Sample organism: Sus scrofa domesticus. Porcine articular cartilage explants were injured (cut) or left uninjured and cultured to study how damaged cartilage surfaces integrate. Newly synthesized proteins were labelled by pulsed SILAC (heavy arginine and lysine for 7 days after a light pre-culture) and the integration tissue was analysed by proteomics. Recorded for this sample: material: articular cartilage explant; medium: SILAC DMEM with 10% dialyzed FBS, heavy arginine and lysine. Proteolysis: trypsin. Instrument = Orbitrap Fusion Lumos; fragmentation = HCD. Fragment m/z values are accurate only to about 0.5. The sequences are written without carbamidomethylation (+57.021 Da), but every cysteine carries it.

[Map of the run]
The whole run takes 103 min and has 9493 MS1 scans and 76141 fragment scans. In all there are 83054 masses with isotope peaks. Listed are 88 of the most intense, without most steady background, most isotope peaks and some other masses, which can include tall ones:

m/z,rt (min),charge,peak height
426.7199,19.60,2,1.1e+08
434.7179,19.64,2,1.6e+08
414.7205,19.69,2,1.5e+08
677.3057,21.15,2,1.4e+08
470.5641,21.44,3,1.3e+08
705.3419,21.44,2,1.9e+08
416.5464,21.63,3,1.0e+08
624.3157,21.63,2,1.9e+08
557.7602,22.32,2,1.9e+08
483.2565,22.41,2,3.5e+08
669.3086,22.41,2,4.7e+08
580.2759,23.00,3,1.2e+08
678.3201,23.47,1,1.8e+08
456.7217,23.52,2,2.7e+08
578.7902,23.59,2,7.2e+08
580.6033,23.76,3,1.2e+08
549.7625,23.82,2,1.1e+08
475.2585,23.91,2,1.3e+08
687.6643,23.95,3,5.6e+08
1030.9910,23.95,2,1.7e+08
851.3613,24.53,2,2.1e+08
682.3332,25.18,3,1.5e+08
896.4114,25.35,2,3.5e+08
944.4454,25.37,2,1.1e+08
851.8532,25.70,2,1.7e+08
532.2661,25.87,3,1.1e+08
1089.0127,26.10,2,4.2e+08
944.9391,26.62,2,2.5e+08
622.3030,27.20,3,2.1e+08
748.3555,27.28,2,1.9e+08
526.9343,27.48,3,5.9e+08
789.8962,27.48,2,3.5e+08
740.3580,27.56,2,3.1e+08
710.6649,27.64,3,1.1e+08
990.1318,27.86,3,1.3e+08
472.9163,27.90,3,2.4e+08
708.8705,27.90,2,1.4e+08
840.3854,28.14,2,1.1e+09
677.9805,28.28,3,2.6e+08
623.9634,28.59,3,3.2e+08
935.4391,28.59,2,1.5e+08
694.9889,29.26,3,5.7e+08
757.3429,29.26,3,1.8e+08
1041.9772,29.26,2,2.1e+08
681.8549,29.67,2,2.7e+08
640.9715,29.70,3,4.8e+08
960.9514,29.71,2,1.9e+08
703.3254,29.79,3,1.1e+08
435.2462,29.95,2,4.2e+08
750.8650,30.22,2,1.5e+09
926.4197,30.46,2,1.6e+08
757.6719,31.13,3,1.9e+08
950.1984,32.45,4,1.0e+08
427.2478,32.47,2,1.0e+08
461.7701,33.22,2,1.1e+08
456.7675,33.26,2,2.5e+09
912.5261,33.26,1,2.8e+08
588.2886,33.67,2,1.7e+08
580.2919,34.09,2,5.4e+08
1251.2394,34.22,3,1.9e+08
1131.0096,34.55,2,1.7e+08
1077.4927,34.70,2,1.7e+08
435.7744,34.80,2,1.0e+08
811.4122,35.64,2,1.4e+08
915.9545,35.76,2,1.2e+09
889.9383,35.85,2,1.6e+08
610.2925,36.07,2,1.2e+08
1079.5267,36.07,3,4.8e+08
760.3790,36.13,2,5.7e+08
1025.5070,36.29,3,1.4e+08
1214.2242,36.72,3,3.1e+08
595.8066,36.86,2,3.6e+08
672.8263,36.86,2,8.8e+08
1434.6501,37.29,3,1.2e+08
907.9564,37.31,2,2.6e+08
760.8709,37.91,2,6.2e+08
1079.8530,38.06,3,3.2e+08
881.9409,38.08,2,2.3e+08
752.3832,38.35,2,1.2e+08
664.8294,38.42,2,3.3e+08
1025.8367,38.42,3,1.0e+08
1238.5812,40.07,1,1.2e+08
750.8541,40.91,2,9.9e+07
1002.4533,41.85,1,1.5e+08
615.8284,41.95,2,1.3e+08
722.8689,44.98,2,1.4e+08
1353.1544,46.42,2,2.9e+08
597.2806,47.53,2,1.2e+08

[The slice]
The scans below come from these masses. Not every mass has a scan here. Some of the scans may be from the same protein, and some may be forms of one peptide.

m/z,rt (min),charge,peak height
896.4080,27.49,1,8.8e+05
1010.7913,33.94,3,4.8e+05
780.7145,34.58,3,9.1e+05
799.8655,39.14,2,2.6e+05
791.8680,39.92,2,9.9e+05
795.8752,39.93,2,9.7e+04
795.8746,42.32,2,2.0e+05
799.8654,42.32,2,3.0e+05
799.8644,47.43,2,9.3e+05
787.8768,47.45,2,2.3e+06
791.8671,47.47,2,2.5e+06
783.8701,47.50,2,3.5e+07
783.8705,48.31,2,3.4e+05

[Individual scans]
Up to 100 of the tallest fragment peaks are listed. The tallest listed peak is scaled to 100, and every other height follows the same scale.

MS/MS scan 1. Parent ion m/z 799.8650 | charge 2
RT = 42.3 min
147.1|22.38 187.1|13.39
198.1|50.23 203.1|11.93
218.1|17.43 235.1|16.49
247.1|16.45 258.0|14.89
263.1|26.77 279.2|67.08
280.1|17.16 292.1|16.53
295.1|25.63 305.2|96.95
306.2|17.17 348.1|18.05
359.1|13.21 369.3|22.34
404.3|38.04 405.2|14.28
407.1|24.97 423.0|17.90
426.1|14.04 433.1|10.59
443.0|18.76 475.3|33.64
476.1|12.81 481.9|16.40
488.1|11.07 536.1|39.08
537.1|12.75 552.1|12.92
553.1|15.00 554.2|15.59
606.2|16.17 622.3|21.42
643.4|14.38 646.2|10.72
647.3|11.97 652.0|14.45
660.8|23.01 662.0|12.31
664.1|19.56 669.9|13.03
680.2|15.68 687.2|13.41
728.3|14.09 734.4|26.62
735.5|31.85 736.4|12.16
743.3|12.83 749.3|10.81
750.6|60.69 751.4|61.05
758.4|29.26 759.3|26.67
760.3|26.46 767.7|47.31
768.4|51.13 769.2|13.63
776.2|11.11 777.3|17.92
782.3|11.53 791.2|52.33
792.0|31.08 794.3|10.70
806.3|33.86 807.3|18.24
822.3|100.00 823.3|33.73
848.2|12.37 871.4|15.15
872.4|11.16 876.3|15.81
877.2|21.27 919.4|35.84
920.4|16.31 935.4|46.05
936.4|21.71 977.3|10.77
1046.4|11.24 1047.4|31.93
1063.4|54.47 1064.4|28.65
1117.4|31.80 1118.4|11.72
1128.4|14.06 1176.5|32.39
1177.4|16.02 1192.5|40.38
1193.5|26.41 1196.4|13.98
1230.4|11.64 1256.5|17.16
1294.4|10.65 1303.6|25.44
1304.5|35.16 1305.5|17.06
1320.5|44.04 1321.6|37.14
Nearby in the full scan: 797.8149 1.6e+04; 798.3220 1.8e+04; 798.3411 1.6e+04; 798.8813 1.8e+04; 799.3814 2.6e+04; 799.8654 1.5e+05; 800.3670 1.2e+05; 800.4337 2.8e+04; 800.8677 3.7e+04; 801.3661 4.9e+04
Assignment: MM[+15.9949]QEQLAEM[+15.9949]AVSAK
Certainty: likely, 75%
Not ruled out: M[+15.9949]MQEQLAEM[+15.9949]AVSAK, long shot, 20%
Same sequence; the site is what is uncertain.
Assignments under the best match: 147.1 = y1; 218.1 = y2; 279.2 = b2; 305.2 = y3; 404.3 = y4; 405.2 = y4 M+1; 407.1 = b3; 475.3 = y5; 476.1 = y5 M+1; 536.1 = b4; 537.1 = b4 M+1; 622.3 = y6; 646.2 = b5-18; 660.8 = y12^2; 664.1 = b5; 734.4 = y13^2 or y7-17; 749.3 = a6; 751.4 = y7; 777.3 = b6; 822.3 = y8; 823.3 = y8 M+1; 848.2 = b7; 935.4 = y9; 936.4 = y9 M+1; 977.3 = b8; 1046.4 = y10-17; 1063.4 = y10; 1064.4 = y10 M+1; 1192.5 = y11; 1193.5 = y11 M+1; 1294.4 = b11; 1320.5 = y12; 1321.6 = y12 M+1

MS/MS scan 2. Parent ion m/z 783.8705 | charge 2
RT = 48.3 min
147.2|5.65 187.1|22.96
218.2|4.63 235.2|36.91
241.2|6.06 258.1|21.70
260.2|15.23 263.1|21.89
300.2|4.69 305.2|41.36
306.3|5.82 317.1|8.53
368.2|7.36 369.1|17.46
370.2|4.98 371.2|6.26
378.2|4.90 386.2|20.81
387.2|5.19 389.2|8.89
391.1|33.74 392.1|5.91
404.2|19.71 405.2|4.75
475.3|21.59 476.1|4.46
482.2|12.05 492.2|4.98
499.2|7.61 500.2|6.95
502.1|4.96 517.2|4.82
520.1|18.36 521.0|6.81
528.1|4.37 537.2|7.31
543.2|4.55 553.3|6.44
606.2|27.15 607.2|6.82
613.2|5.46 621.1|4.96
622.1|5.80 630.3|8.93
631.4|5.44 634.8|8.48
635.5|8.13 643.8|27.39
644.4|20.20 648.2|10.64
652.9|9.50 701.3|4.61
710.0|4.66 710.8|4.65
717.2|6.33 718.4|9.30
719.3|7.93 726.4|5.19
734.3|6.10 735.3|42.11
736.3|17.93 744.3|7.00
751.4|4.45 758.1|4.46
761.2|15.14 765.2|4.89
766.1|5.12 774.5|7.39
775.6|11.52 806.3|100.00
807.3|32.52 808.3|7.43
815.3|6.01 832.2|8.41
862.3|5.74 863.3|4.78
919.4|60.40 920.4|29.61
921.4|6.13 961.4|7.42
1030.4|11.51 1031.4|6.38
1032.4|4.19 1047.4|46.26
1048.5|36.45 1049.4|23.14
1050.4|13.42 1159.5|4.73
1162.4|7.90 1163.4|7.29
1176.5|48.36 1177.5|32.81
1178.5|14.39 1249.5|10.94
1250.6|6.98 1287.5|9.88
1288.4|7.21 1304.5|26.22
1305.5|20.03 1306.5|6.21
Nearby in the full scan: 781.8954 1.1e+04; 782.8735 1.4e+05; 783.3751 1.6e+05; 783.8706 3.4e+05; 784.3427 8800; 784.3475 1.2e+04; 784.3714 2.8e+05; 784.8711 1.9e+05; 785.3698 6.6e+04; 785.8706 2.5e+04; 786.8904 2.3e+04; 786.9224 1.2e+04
Assignment: MMQEQLAEMAVSAK
Certainty: near certain, 99%
Not ruled out: none close
Assignments: 147.2 = y1; 235.2 = a2; 263.1 = b2; 305.2 = y3; 368.2 = y7^2; 386.2 = y4-18; 391.1 = b3; 392.1 = b3 M+1; 404.2 = y4; 405.2 = y4 M+1; 475.3 = y5; 476.1 = y5 M+1; 492.2 = a4; 502.1 = b4-18; 520.1 = b4; 521.0 = b4 M+1; 606.2 = y6; 607.2 = y6 M+1; 630.3 = b5-18; 643.8 = y12-18^2; 648.2 = b5; 652.9 = y12^2; 717.2 = y7-18; 718.4 = y13^2; 735.3 = y7; 736.3 = y7 M+1; 744.3 = b6-17; 761.2 = b6; 806.3 = y8; 807.3 = y8 M+1; 815.3 = b7-17; 832.2 = b7; 919.4 = y9; 920.4 = y9 M+1; 961.4 = b8; 1030.4 = y10-17; 1031.4 = y10-17 M+1; 1047.4 = y10; 1048.5 = y10 M+1; 1159.5 = y11-17; 1163.4 = b10; 1176.5 = y11; 1177.5 = y11 M+1; 1287.5 = y12-17; 1288.4 = y12-17 M+1; 1304.5 = y12; 1305.5 = y12 M+1

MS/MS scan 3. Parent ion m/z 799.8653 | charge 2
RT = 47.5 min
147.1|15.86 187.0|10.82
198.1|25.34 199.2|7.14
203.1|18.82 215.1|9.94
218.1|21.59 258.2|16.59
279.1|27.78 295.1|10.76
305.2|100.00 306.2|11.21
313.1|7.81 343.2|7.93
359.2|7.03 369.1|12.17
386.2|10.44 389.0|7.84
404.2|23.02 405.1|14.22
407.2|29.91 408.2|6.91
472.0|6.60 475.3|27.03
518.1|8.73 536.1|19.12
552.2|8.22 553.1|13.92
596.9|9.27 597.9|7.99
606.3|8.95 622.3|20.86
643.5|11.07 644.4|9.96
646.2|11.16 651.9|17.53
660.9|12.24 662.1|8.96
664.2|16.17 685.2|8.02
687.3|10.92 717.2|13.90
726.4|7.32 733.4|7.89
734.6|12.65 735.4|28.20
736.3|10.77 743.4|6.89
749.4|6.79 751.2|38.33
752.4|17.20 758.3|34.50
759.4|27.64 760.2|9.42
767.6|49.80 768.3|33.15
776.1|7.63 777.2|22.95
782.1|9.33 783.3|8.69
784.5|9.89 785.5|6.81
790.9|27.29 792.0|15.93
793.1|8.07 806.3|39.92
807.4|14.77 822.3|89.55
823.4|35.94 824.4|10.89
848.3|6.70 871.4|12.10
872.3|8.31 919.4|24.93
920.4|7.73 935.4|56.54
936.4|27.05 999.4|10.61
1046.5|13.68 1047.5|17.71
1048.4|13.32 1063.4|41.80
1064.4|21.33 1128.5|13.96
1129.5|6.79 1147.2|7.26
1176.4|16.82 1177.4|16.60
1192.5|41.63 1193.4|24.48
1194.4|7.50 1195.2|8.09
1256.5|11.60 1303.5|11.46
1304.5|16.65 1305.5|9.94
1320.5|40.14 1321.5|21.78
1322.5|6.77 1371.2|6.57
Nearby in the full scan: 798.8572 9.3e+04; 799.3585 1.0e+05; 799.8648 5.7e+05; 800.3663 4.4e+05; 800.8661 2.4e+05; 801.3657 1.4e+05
Relative to scan 2, this peptide measures about 31.99 Da heavier. The peaks in common include that scan's y1, y3, y4 and y5. Shifted by that mass: that scan's b10 to 1195.2.
Assignment: M[+15.9949]MQEQLAEM[+15.9949]AVSAK
Certainty: likely, 65%
Not ruled out: MM[+15.9949]QEQLAEM[+15.9949]AVSAK, long shot, 35%
Same sequence; the site is what is uncertain.
Assignments under the best match: 147.1 = y1; 218.1 = y2; 279.1 = b2; 305.2 = y3; 386.2 = y4-18; 389.0 = b3-18; 404.2 = y4; 407.2 = b3; 408.2 = b3 M+1; 475.3 = y5; 518.1 = b4-18; 536.1 = b4; 596.9 = y11^2; 622.3 = y6; 646.2 = b5-18; 660.9 = y12^2; 664.2 = b5; 726.4 = y13^2; 733.4 = y7-18; 749.4 = a6; 751.2 = y7; 752.4 = y7 M+1; 777.2 = b6; 790.9 = precursor-18^2; 822.3 = y8; 823.4 = y8 M+1; 848.3 = b7; 935.4 = y9; 936.4 = y9 M+1; 1046.5 = y10-17; 1063.4 = y10; 1064.4 = y10 M+1; 1192.5 = y11; 1193.4 = y11 M+1; 1195.2 = b10; 1303.5 = y12-17; 1320.5 = y12; 1321.5 = y12 M+1

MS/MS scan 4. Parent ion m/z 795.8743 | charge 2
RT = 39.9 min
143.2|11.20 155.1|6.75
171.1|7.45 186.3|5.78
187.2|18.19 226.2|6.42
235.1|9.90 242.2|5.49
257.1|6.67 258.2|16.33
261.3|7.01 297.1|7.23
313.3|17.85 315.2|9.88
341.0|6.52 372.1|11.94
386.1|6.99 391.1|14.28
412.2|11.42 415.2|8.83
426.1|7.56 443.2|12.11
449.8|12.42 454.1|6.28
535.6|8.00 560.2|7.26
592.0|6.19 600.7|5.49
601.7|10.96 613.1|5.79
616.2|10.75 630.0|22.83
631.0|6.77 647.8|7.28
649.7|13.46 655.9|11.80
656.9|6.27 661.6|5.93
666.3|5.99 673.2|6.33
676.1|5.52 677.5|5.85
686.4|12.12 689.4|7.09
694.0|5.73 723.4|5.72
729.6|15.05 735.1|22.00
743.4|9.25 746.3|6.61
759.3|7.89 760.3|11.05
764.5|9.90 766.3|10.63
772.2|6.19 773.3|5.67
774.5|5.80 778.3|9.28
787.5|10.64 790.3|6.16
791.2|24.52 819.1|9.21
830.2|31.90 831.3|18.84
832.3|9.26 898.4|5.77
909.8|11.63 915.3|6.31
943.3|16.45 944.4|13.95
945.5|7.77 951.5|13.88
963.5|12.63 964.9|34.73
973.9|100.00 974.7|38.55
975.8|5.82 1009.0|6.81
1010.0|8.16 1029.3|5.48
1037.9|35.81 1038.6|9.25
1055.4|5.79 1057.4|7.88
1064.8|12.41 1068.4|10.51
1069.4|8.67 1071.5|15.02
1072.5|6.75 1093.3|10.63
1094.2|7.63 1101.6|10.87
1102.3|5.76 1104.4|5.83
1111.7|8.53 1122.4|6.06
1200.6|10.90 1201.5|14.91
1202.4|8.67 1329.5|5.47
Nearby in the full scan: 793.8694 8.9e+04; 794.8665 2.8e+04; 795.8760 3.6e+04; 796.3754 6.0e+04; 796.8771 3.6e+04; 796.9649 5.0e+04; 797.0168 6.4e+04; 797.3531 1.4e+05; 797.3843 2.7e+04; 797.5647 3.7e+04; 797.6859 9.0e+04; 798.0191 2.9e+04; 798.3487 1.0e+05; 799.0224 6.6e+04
Compared with scan 2, this peptide measures about 24.01 Da heavier. Shared peaks include scan 2's b3. Moved by the same mass: that scan's y7 to 759.3, y8 to 830.2, y10 to 1071.5, y11 to 1200.6.
Assignment: MMQEQLAEM[+15.9949]AVSAK[+8.0142]
Certainty: near certain, 99%
Not ruled out: none close
Assignments: 155.1 = y1; 226.2 = y2; 235.1 = a2; 313.3 = y3; 391.1 = b3; 412.2 = y4; 600.7 = y11^2; 630.0 = b5-18 or y6; 743.4 = b6-18; 759.3 = y7; 830.2 = y8; 831.3 = y8 M+1; 943.3 = y9 or b8-18; 1071.5 = y10; 1072.5 = y10 M+1; 1200.6 = y11

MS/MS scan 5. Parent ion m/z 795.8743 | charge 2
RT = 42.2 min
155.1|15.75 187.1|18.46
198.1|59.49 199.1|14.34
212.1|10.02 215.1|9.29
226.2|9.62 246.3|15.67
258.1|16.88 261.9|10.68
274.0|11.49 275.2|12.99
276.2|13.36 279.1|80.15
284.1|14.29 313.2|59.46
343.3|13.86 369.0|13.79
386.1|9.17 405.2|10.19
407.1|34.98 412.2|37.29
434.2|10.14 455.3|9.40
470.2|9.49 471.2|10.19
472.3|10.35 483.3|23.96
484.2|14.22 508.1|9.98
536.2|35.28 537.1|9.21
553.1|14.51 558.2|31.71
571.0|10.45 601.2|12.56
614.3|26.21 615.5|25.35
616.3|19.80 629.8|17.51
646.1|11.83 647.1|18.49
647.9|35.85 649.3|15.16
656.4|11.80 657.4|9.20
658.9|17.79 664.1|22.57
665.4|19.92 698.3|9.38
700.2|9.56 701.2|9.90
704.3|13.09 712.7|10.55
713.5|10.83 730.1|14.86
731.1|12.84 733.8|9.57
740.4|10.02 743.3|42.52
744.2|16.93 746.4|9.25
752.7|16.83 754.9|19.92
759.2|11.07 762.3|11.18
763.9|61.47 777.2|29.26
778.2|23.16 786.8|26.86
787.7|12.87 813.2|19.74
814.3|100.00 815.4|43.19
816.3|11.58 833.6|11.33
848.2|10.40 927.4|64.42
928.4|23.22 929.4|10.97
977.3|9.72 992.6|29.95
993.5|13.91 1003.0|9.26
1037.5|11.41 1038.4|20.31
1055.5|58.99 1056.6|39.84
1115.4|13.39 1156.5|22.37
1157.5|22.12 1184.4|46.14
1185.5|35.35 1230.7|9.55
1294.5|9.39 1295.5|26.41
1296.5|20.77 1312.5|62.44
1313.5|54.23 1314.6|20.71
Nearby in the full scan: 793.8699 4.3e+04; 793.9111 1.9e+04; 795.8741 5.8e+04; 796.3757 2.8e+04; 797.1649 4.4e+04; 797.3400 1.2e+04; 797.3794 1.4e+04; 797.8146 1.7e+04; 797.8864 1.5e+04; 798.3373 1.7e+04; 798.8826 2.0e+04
Same precursor as scan 4, but 2 min later. A modification may sit on another residue here, which would move the fragments between the two sites. The peaks in common include that scan's y1, y2, y3 and y4.
Assignment: MM[+15.9949]QEQLAEMAVSAK[+8.0142]
Certainty: very likely, 85%
Not ruled out: M[+15.9949]MQEQLAEMAVSAK[+8.0142], long shot, 15%
Same sequence; the site is what is uncertain.
Assignments under the best match: 155.1 = y1; 226.2 = y2; 279.1 = b2; 313.2 = y3; 407.1 = b3; 412.2 = y4; 483.3 = y5; 508.1 = a4; 536.2 = b4; 537.1 = b4 M+1; 614.3 = y6; 646.1 = b5-18; 647.1 = b5-17; 664.1 = b5; 743.3 = y7; 744.2 = y7 M+1; 759.2 = b6-18; 777.2 = b6; 786.8 = precursor-18^2; 814.3 = y8; 815.4 = y8 M+1; 927.4 = y9; 928.4 = y9 M+1; 977.3 = b8; 1037.5 = y10-18; 1055.5 = y10; 1056.6 = y10 M+1; 1184.4 = y11; 1185.5 = y11 M+1; 1295.5 = y12-17; 1296.5 = y12-17 M+1; 1312.5 = y12; 1313.5 = y12 M+1

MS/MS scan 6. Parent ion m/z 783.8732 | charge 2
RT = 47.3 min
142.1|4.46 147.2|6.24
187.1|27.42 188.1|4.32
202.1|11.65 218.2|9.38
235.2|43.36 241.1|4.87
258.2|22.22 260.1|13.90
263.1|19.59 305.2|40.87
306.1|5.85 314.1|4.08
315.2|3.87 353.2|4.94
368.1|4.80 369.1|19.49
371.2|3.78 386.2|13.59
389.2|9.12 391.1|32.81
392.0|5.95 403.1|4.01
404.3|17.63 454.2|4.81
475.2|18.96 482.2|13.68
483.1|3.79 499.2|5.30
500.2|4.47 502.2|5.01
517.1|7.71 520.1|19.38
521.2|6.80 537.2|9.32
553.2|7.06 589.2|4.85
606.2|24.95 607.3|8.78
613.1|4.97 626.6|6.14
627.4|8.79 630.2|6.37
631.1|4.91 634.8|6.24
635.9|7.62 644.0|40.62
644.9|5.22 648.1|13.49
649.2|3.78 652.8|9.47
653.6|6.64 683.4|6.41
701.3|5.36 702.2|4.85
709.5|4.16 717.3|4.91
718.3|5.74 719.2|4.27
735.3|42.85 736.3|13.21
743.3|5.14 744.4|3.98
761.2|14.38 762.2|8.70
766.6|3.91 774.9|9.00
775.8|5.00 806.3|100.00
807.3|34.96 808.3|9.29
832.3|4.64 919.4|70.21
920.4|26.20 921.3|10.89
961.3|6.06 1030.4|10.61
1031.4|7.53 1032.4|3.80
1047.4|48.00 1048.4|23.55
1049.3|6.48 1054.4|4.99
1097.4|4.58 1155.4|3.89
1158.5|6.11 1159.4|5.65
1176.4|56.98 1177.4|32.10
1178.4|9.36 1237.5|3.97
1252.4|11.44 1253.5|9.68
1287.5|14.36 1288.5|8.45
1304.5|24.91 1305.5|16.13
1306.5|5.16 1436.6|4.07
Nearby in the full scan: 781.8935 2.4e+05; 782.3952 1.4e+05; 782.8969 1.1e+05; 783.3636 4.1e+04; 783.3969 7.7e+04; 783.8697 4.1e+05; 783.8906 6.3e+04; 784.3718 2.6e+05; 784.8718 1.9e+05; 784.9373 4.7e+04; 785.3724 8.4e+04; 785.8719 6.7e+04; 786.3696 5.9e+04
The same precursor as scan 2. Shared peaks include that scan's y7, y7^2, y8, y9, y10, y11, y12 and y12^2.
Assignment: MMQEQLAEMAVSAK
Certainty: near certain, 99%
Not ruled out: none close
Assignments: 218.2 = y2; 235.2 = a2; 263.1 = b2; 305.2 = y3; 368.1 = y7^2; 386.2 = y4-18; 391.1 = b3; 392.0 = b3 M+1; 404.3 = y4; 475.2 = y5; 502.2 = b4-18; 520.1 = b4; 521.2 = b4 M+1; 606.2 = y6; 607.3 = y6 M+1; 630.2 = b5-18; 644.0 = y12-18^2; 648.1 = b5; 649.2 = b5 M+1; 652.8 = y12^2; 717.3 = y7-18; 735.3 = y7; 736.3 = y7 M+1; 743.3 = b6-18; 761.2 = b6; 762.2 = b6 M+1; 774.9 = precursor-18^2; 806.3 = y8; 807.3 = y8 M+1; 832.3 = b7; 919.4 = y9; 920.4 = y9 M+1; 961.3 = b8; 1030.4 = y10-17; 1031.4 = y10-17 M+1; 1047.4 = y10; 1048.4 = y10 M+1; 1158.5 = y11-18; 1176.4 = y11; 1177.4 = y11 M+1; 1287.5 = y12-17; 1288.5 = y12-17 M+1; 1304.5 = y12; 1305.5 = y12 M+1

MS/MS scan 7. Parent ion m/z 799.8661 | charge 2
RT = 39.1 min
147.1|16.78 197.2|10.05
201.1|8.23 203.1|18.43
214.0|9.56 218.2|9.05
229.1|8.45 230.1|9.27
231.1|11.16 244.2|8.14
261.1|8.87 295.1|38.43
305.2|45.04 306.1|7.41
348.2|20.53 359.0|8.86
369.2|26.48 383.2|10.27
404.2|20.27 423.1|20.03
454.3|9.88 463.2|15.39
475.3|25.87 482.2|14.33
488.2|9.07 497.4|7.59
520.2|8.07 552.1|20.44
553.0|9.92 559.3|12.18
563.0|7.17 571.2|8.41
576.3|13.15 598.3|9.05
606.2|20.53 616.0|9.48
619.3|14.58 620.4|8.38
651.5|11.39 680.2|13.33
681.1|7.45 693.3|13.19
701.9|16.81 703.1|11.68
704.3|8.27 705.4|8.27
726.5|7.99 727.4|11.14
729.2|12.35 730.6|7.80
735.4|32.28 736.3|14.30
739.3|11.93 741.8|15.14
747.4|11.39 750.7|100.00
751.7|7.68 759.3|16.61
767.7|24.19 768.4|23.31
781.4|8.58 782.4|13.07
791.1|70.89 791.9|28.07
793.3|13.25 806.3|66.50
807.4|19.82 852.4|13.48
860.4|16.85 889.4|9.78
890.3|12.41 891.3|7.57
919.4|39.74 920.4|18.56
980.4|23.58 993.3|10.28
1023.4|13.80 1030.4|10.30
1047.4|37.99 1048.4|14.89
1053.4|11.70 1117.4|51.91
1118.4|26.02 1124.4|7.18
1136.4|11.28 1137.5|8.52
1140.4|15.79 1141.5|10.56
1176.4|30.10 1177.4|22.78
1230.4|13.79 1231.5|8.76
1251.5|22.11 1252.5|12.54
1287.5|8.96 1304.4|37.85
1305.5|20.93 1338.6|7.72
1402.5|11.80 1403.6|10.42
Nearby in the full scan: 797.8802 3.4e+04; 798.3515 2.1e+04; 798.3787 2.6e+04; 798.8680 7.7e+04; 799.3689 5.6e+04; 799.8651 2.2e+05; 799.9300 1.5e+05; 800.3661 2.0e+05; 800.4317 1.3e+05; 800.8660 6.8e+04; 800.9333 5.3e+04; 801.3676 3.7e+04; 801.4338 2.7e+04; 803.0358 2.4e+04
Against scan 6, this peptide measures about 31.99 Da heavier. Recurring here: that scan's y5, y6, y7, y8, y9, y10, y11 and y12. Shifted by that mass: scan 6's b2 to 295.1, b3 to 423.1, b4 to 552.1, b5 to 680.2, b6 to 793.3.
Assignment: M[+15.9949]M[+15.9949]QEQLAEMAVSAK
Certainty: near certain, 99%
Not ruled out: none close
Assignments: 147.1 = y1; 201.1 = y2-17; 218.2 = y2; 295.1 = b2; 305.2 = y3; 404.2 = y4; 423.1 = b3; 475.3 = y5; 552.1 = b4; 553.0 = b4 M+1; 606.2 = y6; 680.2 = b5; 681.1 = b5 M+1; 726.5 = y13^2; 735.4 = y7; 736.3 = y7 M+1; 791.1 = precursor-18^2; 793.3 = b6; 806.3 = y8; 807.4 = y8 M+1; 919.4 = y9; 920.4 = y9 M+1; 993.3 = b8; 1030.4 = y10-17; 1047.4 = y10; 1048.4 = y10 M+1; 1124.4 = b9; 1176.4 = y11; 1287.5 = y12-17; 1304.4 = y12; 1305.5 = y12 M+1

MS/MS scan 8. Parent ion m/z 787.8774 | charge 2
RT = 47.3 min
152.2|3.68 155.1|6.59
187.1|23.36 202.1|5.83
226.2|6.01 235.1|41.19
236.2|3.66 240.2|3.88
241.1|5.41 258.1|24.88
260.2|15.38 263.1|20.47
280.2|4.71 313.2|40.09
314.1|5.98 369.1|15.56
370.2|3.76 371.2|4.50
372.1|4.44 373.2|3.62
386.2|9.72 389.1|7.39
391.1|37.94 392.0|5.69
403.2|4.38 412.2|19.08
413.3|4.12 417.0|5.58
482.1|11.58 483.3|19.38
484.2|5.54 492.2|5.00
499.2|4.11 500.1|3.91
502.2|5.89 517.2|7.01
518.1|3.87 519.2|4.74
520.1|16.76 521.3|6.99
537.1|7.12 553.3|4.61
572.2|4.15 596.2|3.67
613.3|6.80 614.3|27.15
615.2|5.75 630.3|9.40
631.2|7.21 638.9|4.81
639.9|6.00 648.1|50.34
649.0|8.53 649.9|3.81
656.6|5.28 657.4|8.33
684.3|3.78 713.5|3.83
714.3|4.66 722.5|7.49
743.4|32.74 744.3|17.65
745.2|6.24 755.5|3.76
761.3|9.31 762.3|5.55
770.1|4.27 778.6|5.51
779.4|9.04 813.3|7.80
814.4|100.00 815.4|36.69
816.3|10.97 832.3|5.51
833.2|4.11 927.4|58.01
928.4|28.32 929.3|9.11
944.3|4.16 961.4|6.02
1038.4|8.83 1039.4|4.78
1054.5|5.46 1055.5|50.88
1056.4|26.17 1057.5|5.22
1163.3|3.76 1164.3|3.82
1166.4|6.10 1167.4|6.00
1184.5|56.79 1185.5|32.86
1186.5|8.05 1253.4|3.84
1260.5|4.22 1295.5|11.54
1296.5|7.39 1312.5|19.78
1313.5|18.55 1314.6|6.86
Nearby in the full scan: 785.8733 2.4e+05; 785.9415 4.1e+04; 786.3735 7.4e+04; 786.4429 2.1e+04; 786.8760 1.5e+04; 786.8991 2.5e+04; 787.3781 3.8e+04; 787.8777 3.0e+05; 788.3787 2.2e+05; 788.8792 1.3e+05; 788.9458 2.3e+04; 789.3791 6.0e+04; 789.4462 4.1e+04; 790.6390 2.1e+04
Against scan 6, this peptide measures about 8.01 Da heavier. Recurring here: that scan's b2, b3, b4, b5, b6, b7 and b8. Moved by the same mass: scan 6's y2 to 226.2, y3 to 313.2, y4 to 412.2, y5 to 483.3, y6 to 614.3.
Assignment: MMQEQLAEMAVSAK[+8.0142]
Certainty: near certain, 99%
Not ruled out: none close
Assignments: 155.1 = y1; 226.2 = y2; 235.1 = a2; 263.1 = b2; 313.2 = y3; 391.1 = b3; 392.0 = b3 M+1; 412.2 = y4; 413.3 = y4 M+1; 483.3 = y5; 484.2 = y5 M+1; 492.2 = a4; 502.2 = b4-18; 520.1 = b4; 521.3 = b4 M+1; 614.3 = y6; 615.2 = y6 M+1; 630.3 = b5-18; 648.1 = b5; 649.0 = b5 M+1; 743.4 = y7; 761.3 = b6; 762.3 = b6 M+1; 814.4 = y8; 815.4 = y8 M+1; 832.3 = b7; 927.4 = y9; 928.4 = y9 M+1; 944.3 = b8-17; 961.4 = b8; 1038.4 = y10-17; 1039.4 = y10-17 M+1; 1055.5 = y10; 1056.4 = y10 M+1; 1184.5 = y11; 1185.5 = y11 M+1; 1295.5 = y12-17; 1296.5 = y12-17 M+1; 1312.5 = y12; 1313.5 = y12 M+1

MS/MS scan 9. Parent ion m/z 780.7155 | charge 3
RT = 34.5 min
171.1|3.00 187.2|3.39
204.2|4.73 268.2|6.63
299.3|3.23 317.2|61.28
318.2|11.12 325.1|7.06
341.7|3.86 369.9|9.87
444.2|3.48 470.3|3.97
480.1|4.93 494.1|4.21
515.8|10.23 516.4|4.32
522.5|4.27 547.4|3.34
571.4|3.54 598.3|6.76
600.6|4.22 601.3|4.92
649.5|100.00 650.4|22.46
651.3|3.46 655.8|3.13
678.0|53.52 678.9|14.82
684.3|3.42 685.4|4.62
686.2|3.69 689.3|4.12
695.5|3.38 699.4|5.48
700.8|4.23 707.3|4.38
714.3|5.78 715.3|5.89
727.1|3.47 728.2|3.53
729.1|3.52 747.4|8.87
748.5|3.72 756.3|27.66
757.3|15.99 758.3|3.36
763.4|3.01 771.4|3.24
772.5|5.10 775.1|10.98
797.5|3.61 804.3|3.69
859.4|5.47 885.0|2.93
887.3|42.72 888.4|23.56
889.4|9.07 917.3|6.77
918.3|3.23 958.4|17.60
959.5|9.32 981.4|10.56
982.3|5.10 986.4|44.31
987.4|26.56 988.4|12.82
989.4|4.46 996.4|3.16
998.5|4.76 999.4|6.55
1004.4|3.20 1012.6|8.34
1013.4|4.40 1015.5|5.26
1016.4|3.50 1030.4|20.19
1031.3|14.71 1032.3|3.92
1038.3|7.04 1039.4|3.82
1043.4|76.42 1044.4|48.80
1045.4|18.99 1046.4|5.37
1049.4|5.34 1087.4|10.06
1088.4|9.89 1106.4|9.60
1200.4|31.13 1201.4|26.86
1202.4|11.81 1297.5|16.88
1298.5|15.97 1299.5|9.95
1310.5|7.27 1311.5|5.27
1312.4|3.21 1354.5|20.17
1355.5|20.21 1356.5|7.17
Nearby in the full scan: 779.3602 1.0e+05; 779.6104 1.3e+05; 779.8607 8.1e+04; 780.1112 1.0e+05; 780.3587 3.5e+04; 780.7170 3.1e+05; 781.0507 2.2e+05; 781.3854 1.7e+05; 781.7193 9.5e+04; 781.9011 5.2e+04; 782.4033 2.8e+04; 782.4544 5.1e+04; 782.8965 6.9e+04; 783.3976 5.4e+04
Assignment: REALGATGMVGPP[+15.9949]GP[+15.9949]P[+15.9949]GPP[+15.9949]GYP[+15.9949]GK
Certainty: likely, 75%
Not ruled out: anything else, long shot, 25%
Assignments: 317.2 = y3; 470.3 = b4; 480.1 = y4; 515.8 = y10^2; 598.3 = b6; 649.5 = y13^2; 655.8 = b14^2; 678.0 = y14^2; 699.4 = b7; 747.4 = y7; 748.5 = y7 M+1; 756.3 = b8; 757.3 = b8 M+1; 797.5 = b17^2; 804.3 = y8; 859.4 = a9; 887.3 = b9; 888.4 = b9 M+1; 917.3 = y9; 918.3 = y9 M+1; 958.4 = a10; 986.4 = b10; 987.4 = b10 M+1; 1012.6 = b21^2; 1030.4 = y10; 1031.3 = y10 M+1; 1043.4 = b11; 1044.4 = b11 M+1; 1087.4 = y11; 1200.4 = y12; 1201.4 = y12 M+1; 1297.5 = y13; 1298.5 = y13 M+1; 1310.5 = b14; 1311.5 = b14 M+1; 1354.5 = y14; 1355.5 = y14 M+1

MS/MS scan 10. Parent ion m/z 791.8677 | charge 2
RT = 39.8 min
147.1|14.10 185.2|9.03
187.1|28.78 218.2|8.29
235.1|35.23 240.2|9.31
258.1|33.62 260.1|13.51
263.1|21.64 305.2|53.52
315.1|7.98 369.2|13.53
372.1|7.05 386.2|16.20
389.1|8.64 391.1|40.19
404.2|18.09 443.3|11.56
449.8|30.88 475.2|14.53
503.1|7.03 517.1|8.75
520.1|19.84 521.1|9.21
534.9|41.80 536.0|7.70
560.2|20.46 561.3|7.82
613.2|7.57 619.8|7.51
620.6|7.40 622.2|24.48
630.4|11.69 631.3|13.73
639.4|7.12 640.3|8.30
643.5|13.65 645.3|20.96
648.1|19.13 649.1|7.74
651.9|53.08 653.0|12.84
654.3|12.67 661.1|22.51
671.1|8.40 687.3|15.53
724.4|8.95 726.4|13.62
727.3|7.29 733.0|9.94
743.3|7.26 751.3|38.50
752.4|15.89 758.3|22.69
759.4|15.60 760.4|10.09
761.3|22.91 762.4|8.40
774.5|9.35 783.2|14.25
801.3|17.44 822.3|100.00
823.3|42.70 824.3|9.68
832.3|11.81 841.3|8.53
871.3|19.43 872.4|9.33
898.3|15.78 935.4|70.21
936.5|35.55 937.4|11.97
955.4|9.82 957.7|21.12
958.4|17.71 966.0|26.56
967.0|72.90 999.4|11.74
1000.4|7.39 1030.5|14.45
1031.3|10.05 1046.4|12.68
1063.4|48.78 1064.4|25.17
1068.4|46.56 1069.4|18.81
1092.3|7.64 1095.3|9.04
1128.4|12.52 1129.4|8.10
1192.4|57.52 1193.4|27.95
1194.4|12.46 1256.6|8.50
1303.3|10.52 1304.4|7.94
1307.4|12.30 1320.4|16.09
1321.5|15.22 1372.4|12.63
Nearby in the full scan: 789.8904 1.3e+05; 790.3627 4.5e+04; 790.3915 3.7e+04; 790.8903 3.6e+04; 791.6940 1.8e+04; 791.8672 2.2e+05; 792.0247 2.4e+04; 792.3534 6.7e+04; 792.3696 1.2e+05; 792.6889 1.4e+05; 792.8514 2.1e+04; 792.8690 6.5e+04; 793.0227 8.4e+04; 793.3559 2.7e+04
Relative to scan 7, the neutral mass is about 16.00 Da lighter. Recurring here: that scan's y1, y2, y3, y4, y5 and y13^2.
Assignment: MMQEQLAEM[+15.9949]AVSAK
Certainty: near certain, 99%
Not ruled out: none close
Assignments: 147.1 = y1; 218.2 = y2; 235.1 = a2; 263.1 = b2; 305.2 = y3; 386.2 = y4-18; 391.1 = b3; 404.2 = y4; 475.2 = y5; 503.1 = b4-17; 520.1 = b4; 521.1 = b4 M+1; 622.2 = y6; 648.1 = b5; 649.1 = b5 M+1; 651.9 = y12-18^2; 726.4 = y13^2; 743.3 = b6-18; 751.3 = y7; 752.4 = y7 M+1; 761.3 = b6; 762.4 = b6 M+1; 822.3 = y8; 823.3 = y8 M+1; 832.3 = b7; 935.4 = y9; 936.5 = y9 M+1; 1046.4 = y10-17; 1063.4 = y10; 1064.4 = y10 M+1; 1192.4 = y11; 1193.4 = y11 M+1

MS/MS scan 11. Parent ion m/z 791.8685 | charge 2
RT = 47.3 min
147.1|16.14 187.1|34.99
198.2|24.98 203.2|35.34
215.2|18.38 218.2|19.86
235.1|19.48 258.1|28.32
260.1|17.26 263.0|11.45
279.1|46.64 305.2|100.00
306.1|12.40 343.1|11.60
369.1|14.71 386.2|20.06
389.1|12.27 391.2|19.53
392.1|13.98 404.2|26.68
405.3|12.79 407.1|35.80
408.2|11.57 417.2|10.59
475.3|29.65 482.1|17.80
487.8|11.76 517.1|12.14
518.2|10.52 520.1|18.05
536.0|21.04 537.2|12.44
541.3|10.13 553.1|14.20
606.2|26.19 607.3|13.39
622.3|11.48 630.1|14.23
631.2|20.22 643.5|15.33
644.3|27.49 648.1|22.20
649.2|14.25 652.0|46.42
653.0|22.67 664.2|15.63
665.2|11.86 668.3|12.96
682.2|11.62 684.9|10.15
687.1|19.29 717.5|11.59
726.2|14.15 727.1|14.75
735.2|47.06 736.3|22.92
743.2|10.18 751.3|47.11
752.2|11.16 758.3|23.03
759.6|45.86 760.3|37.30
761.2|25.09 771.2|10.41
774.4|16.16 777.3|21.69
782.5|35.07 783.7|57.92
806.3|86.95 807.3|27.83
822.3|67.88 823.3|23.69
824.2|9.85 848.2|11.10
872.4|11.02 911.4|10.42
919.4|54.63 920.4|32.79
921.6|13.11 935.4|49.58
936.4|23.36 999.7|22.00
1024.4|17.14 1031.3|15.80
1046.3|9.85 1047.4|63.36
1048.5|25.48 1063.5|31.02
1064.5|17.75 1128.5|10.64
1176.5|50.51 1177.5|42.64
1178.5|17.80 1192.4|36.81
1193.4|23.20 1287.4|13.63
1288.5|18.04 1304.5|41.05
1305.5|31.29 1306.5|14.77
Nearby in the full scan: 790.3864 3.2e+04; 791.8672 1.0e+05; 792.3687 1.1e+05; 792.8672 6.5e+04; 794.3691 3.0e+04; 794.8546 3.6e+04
Same precursor as scan 10, but 7 min later. A modification may sit on another residue here, which would move the fragments between the two sites. Shared peaks include that scan's y1, y2, y3, y4, y5 and y13^2.
Assignment: MM[+15.9949]QEQLAEMAVSAK
Certainty: likely, 80%
Not ruled out: M[+15.9949]MQEQLAEMAVSAK, long shot, 20%
Same sequence; the site is what is uncertain.
Assignments under the best match: 147.1 = y1; 218.2 = y2; 279.1 = b2; 305.2 = y3; 386.2 = y4-18; 389.1 = b3-18; 404.2 = y4; 407.1 = b3; 408.2 = b3 M+1; 475.3 = y5; 536.0 = b4; 606.2 = y6; 607.3 = y6 M+1; 664.2 = b5; 726.2 = y13^2; 735.2 = y7; 736.3 = y7 M+1; 760.3 = b6-17; 777.3 = b6; 782.5 = precursor-18^2; 783.7 = precursor-17^2; 806.3 = y8; 807.3 = y8 M+1; 848.2 = b7; 919.4 = y9; 920.4 = y9 M+1; 1047.4 = y10; 1048.5 = y10 M+1; 1176.5 = y11; 1177.5 = y11 M+1; 1304.5 = y12; 1305.5 = y12 M+1

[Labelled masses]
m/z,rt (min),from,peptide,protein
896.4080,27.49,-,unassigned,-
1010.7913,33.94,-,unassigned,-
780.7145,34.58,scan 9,REALGATGMVGPP[+15.9949]GP[+15.9949]P[+15.9949]GPP[+15.9949]GYP[+15.9949]GK (uncertain),"COL9A2, if the peptide is right"
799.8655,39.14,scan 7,M[+15.9949]M[+15.9949]QEQLAEMAVSAK,COL9A2
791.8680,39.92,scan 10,MMQEQLAEM[+15.9949]AVSAK,COL9A2
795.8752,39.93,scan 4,MMQEQLAEM[+15.9949]AVSAK[+8.0142],COL9A2
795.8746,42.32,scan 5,MM[+15.9949]QEQLAEMAVSAK[+8.0142] (site uncertain),COL9A2
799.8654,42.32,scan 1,MM[+15.9949]QEQLAEM[+15.9949]AVSAK (site uncertain),COL9A2
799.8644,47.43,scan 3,M[+15.9949]MQEQLAEM[+15.9949]AVSAK (site uncertain),COL9A2
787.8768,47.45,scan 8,MMQEQLAEMAVSAK[+8.0142],COL9A2
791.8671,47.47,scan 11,MM[+15.9949]QEQLAEMAVSAK (site uncertain),COL9A2
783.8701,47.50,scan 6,MMQEQLAEMAVSAK,COL9A2
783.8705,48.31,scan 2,MMQEQLAEMAVSAK,COL9A2